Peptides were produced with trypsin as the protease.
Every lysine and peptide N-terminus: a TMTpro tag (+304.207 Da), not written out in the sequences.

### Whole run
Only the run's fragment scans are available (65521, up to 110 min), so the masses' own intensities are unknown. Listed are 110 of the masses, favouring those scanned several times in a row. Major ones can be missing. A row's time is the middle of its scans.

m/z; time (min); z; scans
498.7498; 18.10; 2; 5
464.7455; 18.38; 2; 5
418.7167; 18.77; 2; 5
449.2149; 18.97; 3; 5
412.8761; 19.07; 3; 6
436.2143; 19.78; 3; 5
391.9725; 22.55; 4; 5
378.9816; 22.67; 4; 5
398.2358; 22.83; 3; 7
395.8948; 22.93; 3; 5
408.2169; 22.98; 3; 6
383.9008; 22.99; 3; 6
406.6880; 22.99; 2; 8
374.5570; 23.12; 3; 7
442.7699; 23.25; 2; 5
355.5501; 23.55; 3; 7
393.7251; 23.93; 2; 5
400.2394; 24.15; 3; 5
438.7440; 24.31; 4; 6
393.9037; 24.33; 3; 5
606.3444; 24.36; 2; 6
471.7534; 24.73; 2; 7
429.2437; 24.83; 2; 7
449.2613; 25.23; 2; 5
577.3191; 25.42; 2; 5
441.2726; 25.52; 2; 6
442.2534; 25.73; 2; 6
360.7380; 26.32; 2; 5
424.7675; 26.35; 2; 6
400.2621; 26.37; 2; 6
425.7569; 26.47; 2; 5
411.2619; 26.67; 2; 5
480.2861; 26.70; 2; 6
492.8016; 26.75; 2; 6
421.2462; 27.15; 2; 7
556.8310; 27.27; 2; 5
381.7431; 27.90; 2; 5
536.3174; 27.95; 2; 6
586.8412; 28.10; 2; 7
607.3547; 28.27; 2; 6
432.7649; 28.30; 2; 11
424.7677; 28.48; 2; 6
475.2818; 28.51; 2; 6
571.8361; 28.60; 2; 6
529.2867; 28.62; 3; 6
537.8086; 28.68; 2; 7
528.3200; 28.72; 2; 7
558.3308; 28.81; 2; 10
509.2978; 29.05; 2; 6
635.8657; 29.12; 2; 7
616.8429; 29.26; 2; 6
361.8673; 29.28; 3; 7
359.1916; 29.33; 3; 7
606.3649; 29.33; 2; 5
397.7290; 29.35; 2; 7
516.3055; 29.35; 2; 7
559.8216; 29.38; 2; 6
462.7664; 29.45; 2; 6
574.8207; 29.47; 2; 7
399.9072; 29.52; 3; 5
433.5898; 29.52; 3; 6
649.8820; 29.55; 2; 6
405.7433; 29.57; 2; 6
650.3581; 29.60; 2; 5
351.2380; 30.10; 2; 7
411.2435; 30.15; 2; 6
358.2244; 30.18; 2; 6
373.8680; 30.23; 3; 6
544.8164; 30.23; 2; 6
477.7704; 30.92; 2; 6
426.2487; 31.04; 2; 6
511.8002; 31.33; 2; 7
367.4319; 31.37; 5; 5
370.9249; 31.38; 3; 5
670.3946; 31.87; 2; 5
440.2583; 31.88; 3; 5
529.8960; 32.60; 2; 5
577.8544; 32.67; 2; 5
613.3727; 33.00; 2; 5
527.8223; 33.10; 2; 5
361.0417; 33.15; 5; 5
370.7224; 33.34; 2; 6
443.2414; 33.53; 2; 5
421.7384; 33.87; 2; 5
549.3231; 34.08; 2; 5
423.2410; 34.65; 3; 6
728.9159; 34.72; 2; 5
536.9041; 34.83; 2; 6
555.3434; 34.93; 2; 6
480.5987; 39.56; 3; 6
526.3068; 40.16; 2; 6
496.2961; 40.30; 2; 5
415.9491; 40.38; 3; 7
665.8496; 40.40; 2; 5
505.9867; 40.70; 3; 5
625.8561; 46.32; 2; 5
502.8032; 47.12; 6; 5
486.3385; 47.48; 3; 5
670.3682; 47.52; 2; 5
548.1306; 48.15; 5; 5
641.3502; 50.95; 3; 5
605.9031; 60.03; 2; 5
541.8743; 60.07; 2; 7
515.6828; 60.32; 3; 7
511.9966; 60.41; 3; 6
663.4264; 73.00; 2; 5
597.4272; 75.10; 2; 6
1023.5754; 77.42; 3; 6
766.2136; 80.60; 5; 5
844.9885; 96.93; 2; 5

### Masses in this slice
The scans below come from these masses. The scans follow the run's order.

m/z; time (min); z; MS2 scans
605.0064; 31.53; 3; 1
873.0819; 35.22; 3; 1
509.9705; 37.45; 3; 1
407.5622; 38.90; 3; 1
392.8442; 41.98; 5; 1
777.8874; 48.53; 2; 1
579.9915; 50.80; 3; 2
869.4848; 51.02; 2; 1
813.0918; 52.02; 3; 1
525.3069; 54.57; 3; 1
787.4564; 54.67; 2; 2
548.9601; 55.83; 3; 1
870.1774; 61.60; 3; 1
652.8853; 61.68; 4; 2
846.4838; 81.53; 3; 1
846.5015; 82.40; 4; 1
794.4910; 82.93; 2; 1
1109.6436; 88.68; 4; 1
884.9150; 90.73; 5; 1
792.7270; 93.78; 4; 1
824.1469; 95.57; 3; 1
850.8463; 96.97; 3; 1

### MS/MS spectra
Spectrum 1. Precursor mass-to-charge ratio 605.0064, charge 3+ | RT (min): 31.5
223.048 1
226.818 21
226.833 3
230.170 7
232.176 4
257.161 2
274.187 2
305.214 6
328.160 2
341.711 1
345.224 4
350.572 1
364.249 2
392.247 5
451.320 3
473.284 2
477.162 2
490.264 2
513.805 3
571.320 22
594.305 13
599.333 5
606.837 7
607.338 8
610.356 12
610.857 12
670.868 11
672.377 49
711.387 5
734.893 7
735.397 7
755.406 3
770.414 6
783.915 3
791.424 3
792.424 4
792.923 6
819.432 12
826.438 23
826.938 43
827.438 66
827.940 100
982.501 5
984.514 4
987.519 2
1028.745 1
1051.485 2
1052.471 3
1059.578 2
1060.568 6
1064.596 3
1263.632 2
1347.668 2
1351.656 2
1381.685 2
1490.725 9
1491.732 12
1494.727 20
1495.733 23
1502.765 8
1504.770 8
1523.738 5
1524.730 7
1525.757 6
Candidate: SSDKDAQQAVR - confident, 99%
Peak identities:
y2-17	257.161
y2	274.187
whole tag	305.214
internal-AQQ	328.160
y3	345.224
a1	364.249
b1	392.247
y4	473.284
b4^2+	513.805
b5^2+	571.320
b3	594.305
p-17^3+	599.333
b6^2+	606.837
b6^2+ isotope	607.338
y8^2+	610.356
y8^2+ isotope	610.857
b7^2+	670.868
y6	672.377
y10^2+	711.387
b8^2+	734.893
b8^2+ isotope	735.397
b9^2+	770.414

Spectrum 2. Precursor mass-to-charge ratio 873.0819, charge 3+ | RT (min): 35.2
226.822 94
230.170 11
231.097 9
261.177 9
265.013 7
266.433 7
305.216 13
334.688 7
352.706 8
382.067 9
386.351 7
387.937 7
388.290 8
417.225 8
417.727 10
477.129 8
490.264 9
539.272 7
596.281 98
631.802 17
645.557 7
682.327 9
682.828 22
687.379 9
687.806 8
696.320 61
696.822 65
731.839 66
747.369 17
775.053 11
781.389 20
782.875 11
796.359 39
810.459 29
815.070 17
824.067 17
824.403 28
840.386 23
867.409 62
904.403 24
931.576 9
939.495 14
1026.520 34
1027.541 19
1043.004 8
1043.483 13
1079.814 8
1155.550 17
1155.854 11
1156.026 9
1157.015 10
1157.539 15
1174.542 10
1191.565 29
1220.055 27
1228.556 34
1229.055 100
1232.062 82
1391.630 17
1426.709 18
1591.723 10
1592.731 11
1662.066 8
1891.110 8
Candidate: NREEENDAEAESEKTEE - confident, 99%
Peak identities:
internal-TE	231.097
whole tag	305.216
b3^2+	352.706
b4^2+	417.225
b7^2+	596.281
b8^2+	631.802
b3-17	687.379
b9-17^2+	687.806
b9^2+	696.320
b9^2+ isotope	696.822
b10^2+	731.839
b11^2+	796.359
y4	810.459
p-17^3+	867.409
b13^2+	904.403
y5	939.495
y6	1026.520
y7	1155.550
b7-17	1174.542
b7	1191.565
b9	1391.630
y10	1426.709
b11	1591.723
b11 isotope	1592.731

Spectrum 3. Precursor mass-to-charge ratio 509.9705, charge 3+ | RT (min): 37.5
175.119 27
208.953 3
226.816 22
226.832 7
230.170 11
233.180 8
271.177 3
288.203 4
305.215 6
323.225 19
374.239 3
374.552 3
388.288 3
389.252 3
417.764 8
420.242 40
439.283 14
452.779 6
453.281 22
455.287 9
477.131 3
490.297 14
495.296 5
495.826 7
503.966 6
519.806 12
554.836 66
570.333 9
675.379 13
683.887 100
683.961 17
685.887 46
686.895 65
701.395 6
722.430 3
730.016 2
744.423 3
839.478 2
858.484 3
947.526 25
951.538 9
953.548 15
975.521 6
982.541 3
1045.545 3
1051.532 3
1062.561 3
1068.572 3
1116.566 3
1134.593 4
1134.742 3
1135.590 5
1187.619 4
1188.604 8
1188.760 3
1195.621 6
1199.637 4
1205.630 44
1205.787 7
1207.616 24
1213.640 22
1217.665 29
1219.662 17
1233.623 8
Candidate: N[Deamidated]GKETTLR - confident, 99%
Peak identities:
y1	175.119
y2-17	271.177
y2	288.203
whole tag	305.215
y3	389.252
b1	420.242
b3^2+	455.287
y4	490.297
p-18^3+	503.966
b4^2+	519.806
y7^2+	554.836
b5^2+	570.333

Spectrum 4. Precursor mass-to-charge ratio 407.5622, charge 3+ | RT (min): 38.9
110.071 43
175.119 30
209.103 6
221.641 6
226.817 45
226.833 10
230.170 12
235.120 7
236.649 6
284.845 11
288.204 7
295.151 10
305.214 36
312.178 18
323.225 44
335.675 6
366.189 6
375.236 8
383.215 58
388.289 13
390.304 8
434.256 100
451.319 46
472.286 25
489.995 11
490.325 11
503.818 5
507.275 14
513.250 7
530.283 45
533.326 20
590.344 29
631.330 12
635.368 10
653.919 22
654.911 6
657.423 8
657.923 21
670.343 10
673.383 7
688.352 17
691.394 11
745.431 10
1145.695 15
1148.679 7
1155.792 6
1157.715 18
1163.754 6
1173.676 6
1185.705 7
Candidate: EVGTFAHR - confident, 99%
Peak identities:
immonium H	110.071
y1	175.119
internal-AH	209.103
y2-17	295.151
whole tag	305.214
y2	312.178
y6-18^2+	335.675
y3-17	366.189
y3	383.215
b1	434.256
y4	530.283
b2	533.326
b3	590.344
y5	631.330
y6-18	670.343
b4-18	673.383
y6	688.352
b4	691.394

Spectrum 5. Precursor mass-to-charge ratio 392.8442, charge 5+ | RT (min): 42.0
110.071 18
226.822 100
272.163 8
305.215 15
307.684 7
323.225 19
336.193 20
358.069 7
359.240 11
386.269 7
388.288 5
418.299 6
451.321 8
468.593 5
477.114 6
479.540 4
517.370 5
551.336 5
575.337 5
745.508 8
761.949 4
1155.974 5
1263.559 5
Candidate: not identified

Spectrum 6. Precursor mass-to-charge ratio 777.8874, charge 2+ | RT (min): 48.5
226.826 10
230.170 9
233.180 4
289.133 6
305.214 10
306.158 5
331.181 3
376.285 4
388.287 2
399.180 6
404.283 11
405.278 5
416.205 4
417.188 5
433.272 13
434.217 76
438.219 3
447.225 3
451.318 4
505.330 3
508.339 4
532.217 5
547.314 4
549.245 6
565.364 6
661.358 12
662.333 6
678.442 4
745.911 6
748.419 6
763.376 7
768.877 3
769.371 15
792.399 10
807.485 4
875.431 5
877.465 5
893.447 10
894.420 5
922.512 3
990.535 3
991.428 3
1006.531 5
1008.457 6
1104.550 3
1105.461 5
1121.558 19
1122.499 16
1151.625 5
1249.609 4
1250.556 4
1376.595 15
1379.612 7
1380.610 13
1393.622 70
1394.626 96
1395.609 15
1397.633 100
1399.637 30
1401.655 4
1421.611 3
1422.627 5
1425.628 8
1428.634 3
Candidate: QNNMTLDQMR - confident, 99%
Peak identities:
y2-17	289.133
whole tag	305.214
y2	306.158
a1	405.278
y3-18	416.205
y3-17	417.188
b1	433.272
y3	434.217
y4-17	532.217
b2	547.314
y4	549.245
b3	661.358
y5	662.333
y6	763.376
p-18^2+	768.877
p-17^2+	769.371
b4	792.399
b5-18	875.431
b5	893.447
y7	894.420
y8-17	991.428
b6	1006.531
y8	1008.457
b7	1121.558
y9	1122.499
b8	1249.609
Likely co-fragmented peptide: VTQDEINK/2 at m/z 777.95, with y1 451.318, b2 505.330, y2 565.364, y3 678.442, b4 748.419, y4 807.485, y5 922.512, y7 1151.625

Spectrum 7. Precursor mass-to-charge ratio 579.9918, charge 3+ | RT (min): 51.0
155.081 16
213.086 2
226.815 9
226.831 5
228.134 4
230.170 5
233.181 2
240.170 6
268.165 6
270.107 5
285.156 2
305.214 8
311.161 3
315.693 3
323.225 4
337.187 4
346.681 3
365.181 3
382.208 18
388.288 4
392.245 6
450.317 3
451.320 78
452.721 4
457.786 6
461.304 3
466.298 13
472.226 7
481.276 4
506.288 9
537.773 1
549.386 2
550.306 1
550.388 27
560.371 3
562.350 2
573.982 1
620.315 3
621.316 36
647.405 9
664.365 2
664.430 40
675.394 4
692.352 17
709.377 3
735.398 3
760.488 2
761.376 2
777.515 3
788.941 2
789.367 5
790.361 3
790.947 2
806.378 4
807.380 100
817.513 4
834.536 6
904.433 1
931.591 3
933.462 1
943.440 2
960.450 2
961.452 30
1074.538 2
Candidate: SNDADPGLNVK - confident, 99%
Peak identities:
internal-PG	155.081
internal-DP	213.086
internal-LN	228.134
internal-PGL	268.165
internal-DPG	270.107
internal-GLN	285.156
whole tag	305.214
internal-PGLN	382.208
b1	392.245
y1	451.320
y6-17^2+	457.786
y6^2+	466.298
internal-PGLNV	481.276
b2	506.288
y2	550.388
p-18^3+	573.982
b3	621.316
y3-17	647.405
y3	664.430
b4	692.352
y4-17	760.488
y4	777.515
b5-18	789.367
b5-17	790.361
b5	807.380
y5-17	817.513
y5	834.536
b6	904.433
y6	931.591
a7	933.462
b7-18	943.440
b7	961.452
b8	1074.538

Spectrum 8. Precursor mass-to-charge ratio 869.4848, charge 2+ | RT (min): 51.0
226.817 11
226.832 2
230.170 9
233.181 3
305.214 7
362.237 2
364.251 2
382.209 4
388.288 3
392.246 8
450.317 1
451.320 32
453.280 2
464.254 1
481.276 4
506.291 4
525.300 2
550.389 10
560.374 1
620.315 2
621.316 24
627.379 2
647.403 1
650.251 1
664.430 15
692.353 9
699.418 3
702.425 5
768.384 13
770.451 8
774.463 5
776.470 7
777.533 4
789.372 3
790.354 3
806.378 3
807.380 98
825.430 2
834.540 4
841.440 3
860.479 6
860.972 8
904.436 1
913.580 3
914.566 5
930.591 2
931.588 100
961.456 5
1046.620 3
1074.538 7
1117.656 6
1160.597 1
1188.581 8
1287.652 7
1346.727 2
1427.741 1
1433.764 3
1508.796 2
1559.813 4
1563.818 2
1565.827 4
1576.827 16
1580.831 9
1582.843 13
The same neutral mass as scan 7, at another charge and at about the same time. Recurring here: that scan's b6, b7, b8, y1, y2, y3, y5 and y6.
Candidate: SNDADPGLNVK - confident, 99%
Peak identities:
whole tag	305.214
a1	364.251
internal-PGLN	382.209
b1	392.246
y1	451.320
internal-PGLNV	481.276
b2	506.291
y2	550.389
b3	621.316
y3-17	647.403
y3	664.430
b4	692.353
b5-18	789.372
b5-17	790.354
b5	807.380
y5	834.540
p-18^2+	860.479
p-17^2+	860.972
b6	904.436
y6-17	914.566
y6	931.588
b7	961.456
y7	1046.620
b8	1074.538
y8	1117.656
b9	1188.581
b10	1287.652
y10	1346.727

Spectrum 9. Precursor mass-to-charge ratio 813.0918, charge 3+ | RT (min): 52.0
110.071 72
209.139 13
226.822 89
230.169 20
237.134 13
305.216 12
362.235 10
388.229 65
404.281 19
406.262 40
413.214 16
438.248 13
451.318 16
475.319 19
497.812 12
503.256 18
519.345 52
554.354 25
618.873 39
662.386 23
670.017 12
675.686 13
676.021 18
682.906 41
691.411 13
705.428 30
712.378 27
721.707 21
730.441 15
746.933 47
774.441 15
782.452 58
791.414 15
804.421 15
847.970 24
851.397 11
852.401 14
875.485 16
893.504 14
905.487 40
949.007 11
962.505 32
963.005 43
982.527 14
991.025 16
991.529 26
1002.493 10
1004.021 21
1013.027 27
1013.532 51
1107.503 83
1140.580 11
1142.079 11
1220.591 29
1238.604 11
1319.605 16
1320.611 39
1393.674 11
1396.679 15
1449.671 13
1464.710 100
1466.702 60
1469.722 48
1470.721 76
Candidate: QKELEQQAMDNTHVGT - confident, 99%
Peak identities:
immonium H	110.071
whole tag	305.216
y4	413.214
b3^2+	497.812
b4^2+	554.354
b5^2+	618.873
b6^2+	682.906
b7^2+	746.933
b8^2+	782.452
b9^2+	847.970
b10^2+	905.487
b11^2+	962.505
b11^2+ isotope	963.005
b12-18^2+	1004.021
b12^2+	1013.027
b12^2+ isotope	1013.532
Likely co-fragmented peptide: TLPNYTEDNVR/2 at m/z 813.43, with y3 388.229, y4 503.256, b2 519.345, b4 730.441, b5 893.504, y9 1107.503, y10 1220.591

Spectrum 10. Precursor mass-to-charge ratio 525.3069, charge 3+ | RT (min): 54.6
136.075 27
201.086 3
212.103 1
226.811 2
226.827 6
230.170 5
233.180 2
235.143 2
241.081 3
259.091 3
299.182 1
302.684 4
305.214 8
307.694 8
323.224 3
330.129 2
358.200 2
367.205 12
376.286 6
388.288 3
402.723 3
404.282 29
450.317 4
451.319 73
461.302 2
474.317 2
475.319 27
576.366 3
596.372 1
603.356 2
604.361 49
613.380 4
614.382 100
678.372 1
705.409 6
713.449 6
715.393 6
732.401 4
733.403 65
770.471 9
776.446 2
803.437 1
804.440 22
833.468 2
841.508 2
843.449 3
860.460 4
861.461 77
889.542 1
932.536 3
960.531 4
Candidate: VAEEAGVYK - confident, 99%
Peak identities:
immonium Y	136.075
internal-AE	201.086
internal-EE-18	241.081
internal-EE	259.091
y2-17^2+	299.182
whole tag	305.214
y2^2+	307.694
internal-AEE	330.129
y7^3+	367.205
a1	376.286
b1	404.282
y1	451.319
b2	475.319
a3	576.366
y2-18	596.372
b3	604.361
y2	614.382
a4	705.409
y3	713.449
b4-18	715.393
b4	733.403
y4	770.471
a5	776.446
b5	804.440
a6	833.468
y5	841.508
b6-18	843.449
b6	861.461
a7	932.536
b7	960.531

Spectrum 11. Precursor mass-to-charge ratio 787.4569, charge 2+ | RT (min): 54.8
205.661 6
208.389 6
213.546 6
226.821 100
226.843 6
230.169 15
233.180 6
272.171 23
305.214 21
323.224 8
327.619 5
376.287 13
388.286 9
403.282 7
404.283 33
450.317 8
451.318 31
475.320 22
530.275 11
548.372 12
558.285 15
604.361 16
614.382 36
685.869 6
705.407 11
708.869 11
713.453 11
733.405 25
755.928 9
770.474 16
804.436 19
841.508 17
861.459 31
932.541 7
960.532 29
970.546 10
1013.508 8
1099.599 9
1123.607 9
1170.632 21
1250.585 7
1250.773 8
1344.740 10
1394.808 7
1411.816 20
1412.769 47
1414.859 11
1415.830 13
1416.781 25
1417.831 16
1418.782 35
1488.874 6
Same neutral mass as scan 10, in a different charge state and at about the same time. Recurring here: that scan's b5, b6, b7, y1, y2, y3, y4 and y5.
Candidate: VAEEAGVYK - confident, 99%
Peak identities:
whole tag	305.214
a1	376.287
b1	404.283
y1	451.318
b2	475.320
b3	604.361
y2	614.382
a4	705.407
y3	713.453
b4	733.405
y4	770.474
b5	804.436
y5	841.508
b6	861.459
a7	932.541
b7	960.532
y6	970.546
y7	1099.599
b8	1123.607
y8	1170.632

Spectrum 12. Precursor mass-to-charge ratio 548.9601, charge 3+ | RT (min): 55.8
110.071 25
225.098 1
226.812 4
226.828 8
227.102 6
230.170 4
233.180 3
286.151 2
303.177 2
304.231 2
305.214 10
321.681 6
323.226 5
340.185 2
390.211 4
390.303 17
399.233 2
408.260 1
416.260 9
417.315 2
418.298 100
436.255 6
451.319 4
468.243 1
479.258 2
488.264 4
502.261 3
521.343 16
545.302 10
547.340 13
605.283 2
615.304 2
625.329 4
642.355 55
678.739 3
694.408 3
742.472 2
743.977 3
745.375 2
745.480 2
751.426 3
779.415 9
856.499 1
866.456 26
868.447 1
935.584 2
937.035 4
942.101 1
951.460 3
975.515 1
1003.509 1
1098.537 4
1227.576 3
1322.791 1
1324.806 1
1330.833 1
Candidate: LEFGDHPEIQR - confident, 99%
Peak identities:
immonium H	110.071
internal-PE	227.102
y2-17	286.151
y2	303.177
whole tag	305.214
y5^2+	321.681
internal-PEI	340.185
y6^2+	390.211
a1	390.303
y3-17	399.233
y3	416.260
b1	418.298
internal-PEIQ	468.243
b6^2+	502.261
y4	545.302
b2	547.340
y10-18^2+	605.283
b8^2+	615.304
y5-17	625.329
y5	642.355
b3	694.408
b4	751.426
y6	779.415
b5	866.456
y8	951.460
a6	975.515
b6	1003.509
y9	1098.537
y10	1227.576

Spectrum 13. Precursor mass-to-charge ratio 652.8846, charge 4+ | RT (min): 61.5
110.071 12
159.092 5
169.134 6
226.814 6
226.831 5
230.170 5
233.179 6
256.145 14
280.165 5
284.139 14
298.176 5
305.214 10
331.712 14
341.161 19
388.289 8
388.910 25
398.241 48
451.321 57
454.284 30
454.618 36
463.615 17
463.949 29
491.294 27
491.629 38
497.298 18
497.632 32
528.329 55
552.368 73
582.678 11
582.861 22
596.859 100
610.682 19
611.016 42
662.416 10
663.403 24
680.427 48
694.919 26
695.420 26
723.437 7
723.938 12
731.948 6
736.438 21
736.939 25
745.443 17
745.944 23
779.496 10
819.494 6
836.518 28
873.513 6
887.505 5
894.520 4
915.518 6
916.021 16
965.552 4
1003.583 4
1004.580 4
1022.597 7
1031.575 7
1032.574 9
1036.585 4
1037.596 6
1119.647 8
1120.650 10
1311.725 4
Candidate: NFGKHPVTPWGVQTK - confident, 99%
Peak identities:
immonium H	110.071
immonium W	159.092
internal-PW-28	256.145
internal-PVT-18	280.165
internal-PW	284.139
internal-PVT	298.176
whole tag	305.214
y3-18^2+	331.712
internal-PWG	341.161
b5^3+	398.241
y1	451.321
b7^3+	463.615
b7^3+ isotope	463.949
b8^3+	497.298
b8^3+ isotope	497.632
b4^2+	528.329
y2	552.368
b5^2+	596.859
b11^3+	610.682
y3-18	662.416
y3-17	663.403
y3	680.427
b7^2+	694.919
b7^2+ isotope	695.420
b8-18^2+	736.438
b8-18^2+ isotope	736.939
b8^2+	745.443
b8^2+ isotope	745.944
y4	779.496
y5-17	819.494
y5	836.518
b11^2+	915.518
y6-18	1004.580
y6	1022.597
y7	1119.647
y7 isotope	1120.650

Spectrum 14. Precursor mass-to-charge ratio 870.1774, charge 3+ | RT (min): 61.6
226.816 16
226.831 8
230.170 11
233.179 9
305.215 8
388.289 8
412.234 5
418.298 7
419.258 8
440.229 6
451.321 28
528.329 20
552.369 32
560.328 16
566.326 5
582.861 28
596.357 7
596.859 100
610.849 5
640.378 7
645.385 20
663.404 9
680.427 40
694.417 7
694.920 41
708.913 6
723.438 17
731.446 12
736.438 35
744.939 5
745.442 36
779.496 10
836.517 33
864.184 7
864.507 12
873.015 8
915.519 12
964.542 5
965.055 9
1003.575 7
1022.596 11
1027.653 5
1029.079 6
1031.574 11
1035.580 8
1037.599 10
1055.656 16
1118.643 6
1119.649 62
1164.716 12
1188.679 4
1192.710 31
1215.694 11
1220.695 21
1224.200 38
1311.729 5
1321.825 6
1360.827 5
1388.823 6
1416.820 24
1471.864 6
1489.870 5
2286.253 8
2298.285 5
Same neutral mass as scan 13, at another charge and at about the same time. The peaks in common include scan 13's b11^2+, y1, y2, y3, y4, y5, y6 and y7.
Candidate: NFGKHPVTPWGVQTK - confident, 99%
Peak identities:
whole tag	305.215
b1	419.258
internal-PWGV	440.229
y1	451.321
b4^2+	528.329
y2	552.369
y7^2+	560.328
b2	566.326
b5^2+	596.859
y8^2+	610.849
b6^2+	645.385
y3-17	663.404
y3	680.427
b7^2+	694.920
y10^2+	708.913
b8-18^2+	736.438
b8^2+	745.442
y4	779.496
y5	836.517
p-17^3+	864.507
b11^2+	915.519
b12^2+	965.055
y6	1022.596
a4	1027.653
b13^2+	1029.079
b4	1055.656
y7	1119.649
a5	1164.716
b5	1192.710
y8	1220.695
a7	1360.827
b7	1388.823
y10	1416.820
b8-18	1471.864
b8	1489.870

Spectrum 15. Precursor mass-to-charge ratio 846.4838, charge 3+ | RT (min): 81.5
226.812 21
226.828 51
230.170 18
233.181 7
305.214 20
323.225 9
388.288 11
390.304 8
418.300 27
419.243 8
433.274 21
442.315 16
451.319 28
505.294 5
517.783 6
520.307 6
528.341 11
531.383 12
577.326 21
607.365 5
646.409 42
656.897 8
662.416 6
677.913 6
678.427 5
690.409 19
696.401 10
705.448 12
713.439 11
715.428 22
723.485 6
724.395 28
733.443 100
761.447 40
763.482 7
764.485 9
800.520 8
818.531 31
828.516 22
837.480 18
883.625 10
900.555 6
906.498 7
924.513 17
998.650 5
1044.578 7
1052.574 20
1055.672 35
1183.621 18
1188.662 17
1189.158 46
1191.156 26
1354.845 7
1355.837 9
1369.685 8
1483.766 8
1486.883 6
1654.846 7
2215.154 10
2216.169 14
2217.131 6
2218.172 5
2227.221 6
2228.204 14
Candidate: QSGFLSQMWIGDKK - confident, 99%
Peak identities:
whole tag	305.214
b1	433.274
y2^2+	442.315
y1	451.319
b2	520.307
y4^2+	528.341
b3	577.326
y6^2+	677.913
a4	696.401
b4	724.395
b5	837.480
y2	883.625
b6-18	906.498
b6	924.513
y3	998.650
y13-17^2+	1044.578
b7	1052.574
y4	1055.672
b8	1183.621
y6	1354.845
y6 isotope	1355.837
b9	1369.685
b12	1654.846

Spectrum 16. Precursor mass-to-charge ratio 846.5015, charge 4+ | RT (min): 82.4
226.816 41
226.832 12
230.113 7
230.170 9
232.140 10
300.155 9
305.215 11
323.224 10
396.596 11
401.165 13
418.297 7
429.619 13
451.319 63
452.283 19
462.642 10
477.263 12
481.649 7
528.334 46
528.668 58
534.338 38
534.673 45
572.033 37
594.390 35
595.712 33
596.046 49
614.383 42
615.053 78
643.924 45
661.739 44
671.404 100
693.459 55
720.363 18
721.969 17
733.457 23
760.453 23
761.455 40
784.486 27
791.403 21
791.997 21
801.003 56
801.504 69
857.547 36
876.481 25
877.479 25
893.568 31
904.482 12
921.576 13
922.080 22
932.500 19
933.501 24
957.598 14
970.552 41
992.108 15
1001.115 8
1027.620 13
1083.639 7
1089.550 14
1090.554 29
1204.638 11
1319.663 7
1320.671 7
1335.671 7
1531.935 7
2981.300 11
Candidate: KHSIIVVGTGLAGASAAASLGELGYK - confident, 99%
Peak identities:
internal-ASA	230.113
internal-LGE	300.155
whole tag	305.215
b5^3+	396.596
b6^3+	429.619
y1	451.319
b7^3+	462.642
y6-17^2+	477.263
b8^3+	481.649
b10^3+	534.338
b10^3+ isotope	534.673
b11^3+	572.033
b5^2+	594.390
b12^3+	595.712
b12^3+ isotope	596.046
y2	614.383
b6^2+	643.924
y3	671.404
b7^2+	693.459
b8^2+	721.969
y4	784.486
b10-18^2+	791.997
b10^2+	801.003
b10^2+ isotope	801.504
b11^2+	857.547
b13^2+	921.576
b13^2+ isotope	922.080
y6	970.552
b16-17^2+	1027.620
y7	1083.639

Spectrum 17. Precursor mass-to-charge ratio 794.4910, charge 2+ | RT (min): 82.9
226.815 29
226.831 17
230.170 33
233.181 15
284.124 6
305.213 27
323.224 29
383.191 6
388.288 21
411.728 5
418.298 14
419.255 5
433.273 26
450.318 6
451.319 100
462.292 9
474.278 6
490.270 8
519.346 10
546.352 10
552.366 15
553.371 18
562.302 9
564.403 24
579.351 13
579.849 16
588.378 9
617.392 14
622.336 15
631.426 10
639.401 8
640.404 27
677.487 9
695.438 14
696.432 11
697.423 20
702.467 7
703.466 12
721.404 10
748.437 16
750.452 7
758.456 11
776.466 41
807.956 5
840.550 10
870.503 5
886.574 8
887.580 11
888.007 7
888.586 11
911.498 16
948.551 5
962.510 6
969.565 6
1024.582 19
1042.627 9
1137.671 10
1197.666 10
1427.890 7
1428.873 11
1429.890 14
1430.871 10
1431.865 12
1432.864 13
Candidate: QIAMYLIK - fairly confident, 95%
Peak identities:
whole tag	305.213
b1	433.273
y1	451.319
b2	546.352
y2	564.403
b3	617.392
y3	677.487
b4	748.437
y4	840.550
b5	911.498
b6	1024.582
y6	1042.627
b7	1137.671

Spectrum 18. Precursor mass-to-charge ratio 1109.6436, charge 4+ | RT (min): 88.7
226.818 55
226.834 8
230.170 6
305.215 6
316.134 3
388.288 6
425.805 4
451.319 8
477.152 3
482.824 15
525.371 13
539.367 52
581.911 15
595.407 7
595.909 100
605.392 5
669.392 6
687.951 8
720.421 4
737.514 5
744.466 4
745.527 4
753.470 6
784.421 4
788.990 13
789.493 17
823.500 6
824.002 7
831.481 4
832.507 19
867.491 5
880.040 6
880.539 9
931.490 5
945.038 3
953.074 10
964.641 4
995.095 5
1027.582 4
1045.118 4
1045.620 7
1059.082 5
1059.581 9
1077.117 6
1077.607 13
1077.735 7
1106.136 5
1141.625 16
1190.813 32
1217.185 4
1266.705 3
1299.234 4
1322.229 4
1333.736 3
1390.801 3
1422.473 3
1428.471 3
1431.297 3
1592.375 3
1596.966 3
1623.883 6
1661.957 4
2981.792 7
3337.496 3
Candidate: KLNLIPSMASIQTTLVNNEVSKPLFDM[Oxidation]AK - confident, 99%
Peak identities:
whole tag	305.215
internal-PSM	316.134
b2^2+	425.805
y1	451.319
b3^2+	482.824
b4^2+	539.367
b5^2+	595.909
y3-64	605.392
y3	669.392
b7^2+	687.951
y4-64	720.421
b1	737.514
b8-18^2+	744.466
b8^2+	753.470
y4	784.421
b9^2+	788.990
b9^2+ isotope	789.493
b10-18^2+	823.500
b10-18^2+ isotope	824.002
b10^2+	832.507
y5-64	867.491
b11-18^2+	880.040
b11-17^2+	880.539
y5	931.490
y11^2+	945.038
b12^2+	953.074
b3	964.641
b13-17^2+	995.095
b14-18^2+	1045.118
b14-17^2+	1045.620
y13^2+	1059.082
y13^2+ isotope	1059.581
b4	1077.735
y7	1141.625
b5	1190.813
y9-64	1596.966

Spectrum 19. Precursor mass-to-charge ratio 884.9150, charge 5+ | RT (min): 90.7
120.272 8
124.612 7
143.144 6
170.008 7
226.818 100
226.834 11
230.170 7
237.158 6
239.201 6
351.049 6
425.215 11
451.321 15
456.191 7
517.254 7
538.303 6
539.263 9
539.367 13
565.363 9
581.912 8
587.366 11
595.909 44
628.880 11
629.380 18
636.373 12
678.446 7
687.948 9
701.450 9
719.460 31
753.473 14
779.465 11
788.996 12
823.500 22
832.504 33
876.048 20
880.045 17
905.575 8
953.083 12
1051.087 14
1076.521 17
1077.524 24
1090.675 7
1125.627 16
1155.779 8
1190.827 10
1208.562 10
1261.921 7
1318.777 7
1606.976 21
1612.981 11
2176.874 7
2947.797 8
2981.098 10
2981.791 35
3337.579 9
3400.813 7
Candidate: KLNLIPSMASIQTTLVNNEVSKPLFDMAK picked at isotope +1 - fairly confident, 90%
Peak identities:
y1	451.321
b4^2+	539.367
b5^2+	595.909
y3-17	636.373
b7^2+	687.948
b8^2+	753.473
y8^2+	779.465
b9^2+	788.996
b10-18^2+	823.500
b10^2+	832.504
b11-18^2+	880.045
b12^2+	953.083
y13^2+	1051.087
y7	1125.627
b5	1190.827

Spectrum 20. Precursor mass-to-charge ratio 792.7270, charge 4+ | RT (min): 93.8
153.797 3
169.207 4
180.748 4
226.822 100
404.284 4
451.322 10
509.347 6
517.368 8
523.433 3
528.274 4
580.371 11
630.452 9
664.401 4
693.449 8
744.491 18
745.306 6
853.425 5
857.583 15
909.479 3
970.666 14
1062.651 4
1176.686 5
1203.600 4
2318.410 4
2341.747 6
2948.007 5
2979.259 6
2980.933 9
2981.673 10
Candidate: VLINLLPNTPETVGIINQQLLEK - confident, 99%
Peak identities:
b1	404.284
y1	451.322
b2	517.368
y2	580.371
b3	630.452
y3	693.449
b4	744.491
b5	857.583
b6	970.666
y6	1062.651
y7	1176.686

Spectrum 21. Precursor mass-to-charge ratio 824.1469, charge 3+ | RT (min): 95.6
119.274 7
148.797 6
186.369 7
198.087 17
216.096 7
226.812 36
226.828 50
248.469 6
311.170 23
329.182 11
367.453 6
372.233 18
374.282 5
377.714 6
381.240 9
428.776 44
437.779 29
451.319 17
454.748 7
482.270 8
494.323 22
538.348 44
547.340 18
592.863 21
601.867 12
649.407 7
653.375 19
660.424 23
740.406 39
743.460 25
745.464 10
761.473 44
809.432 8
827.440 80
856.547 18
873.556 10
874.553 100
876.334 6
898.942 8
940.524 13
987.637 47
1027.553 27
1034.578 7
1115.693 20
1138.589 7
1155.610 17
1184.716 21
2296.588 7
Candidate: EIITLIQSIQSISSDSK - confident, 99%
Peak identities:
internal-QS-18	198.087
internal-QS	216.096
internal-IQS-18	311.170
internal-IQS	329.182
y1	451.319
y2	538.348
b2	547.340
y3	653.375
b3	660.424
y4	740.406
b4-18	743.460
b4	761.473
y5-18	809.432
y5	827.440
b5-18	856.547
b5	874.553
y6	940.524
b6	987.637
y7	1027.553
b7	1115.693
y8-17	1138.589
y8	1155.610
b8-18	1184.716

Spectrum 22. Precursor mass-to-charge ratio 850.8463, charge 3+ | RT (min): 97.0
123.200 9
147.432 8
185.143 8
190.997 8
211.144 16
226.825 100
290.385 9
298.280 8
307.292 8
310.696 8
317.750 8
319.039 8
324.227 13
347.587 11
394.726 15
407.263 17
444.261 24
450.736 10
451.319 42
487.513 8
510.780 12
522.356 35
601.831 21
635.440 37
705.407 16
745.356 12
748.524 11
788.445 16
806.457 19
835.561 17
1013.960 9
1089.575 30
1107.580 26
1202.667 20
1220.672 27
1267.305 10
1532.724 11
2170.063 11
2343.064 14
Candidate: DITATVDSIPLITASILAK - confident, 99%
Peak identities:
internal-IP	211.144
internal-IPL	324.227
y1	451.319
y2	522.356
y3	635.440
b4	705.407
y4	748.524
b5-18	788.445
b5	806.457
y5	835.561
b8-18	1089.575
b8	1107.580
b9-18	1202.667
b9	1220.672

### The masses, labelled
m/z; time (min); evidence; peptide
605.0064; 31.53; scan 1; SSDKDAQQAVR
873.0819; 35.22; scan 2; NREEENDAEAESEKTEE
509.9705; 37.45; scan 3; N[Deamidated]GKETTLR
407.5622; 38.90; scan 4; EVGTFAHR
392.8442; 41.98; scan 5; unknown
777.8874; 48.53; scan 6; QNNMTLDQMR
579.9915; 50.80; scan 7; SNDADPGLNVK
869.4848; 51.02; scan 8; SNDADPGLNVK
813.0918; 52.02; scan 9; QKELEQQAMDNTHVGT
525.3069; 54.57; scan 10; VAEEAGVYK
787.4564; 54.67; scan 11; VAEEAGVYK
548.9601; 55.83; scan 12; LEFGDHPEIQR
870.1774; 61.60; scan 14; NFGKHPVTPWGVQTK
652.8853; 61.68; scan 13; NFGKHPVTPWGVQTK
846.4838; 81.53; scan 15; QSGFLSQMWIGDKK
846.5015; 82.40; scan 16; KHSIIVVGTGLAGASAAASLGELGYK
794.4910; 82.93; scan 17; QIAMYLIK
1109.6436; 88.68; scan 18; KLNLIPSMASIQTTLVNNEVSKPLFDM[Oxidation]AK
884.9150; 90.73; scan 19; KLNLIPSMASIQTTLVNNEVSKPLFDMAK picked at isotope +1
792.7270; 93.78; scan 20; VLINLLPNTPETVGIINQQLLEK
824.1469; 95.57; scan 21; EIITLIQSIQSISSDSK
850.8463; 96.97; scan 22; DITATVDSIPLITASILAK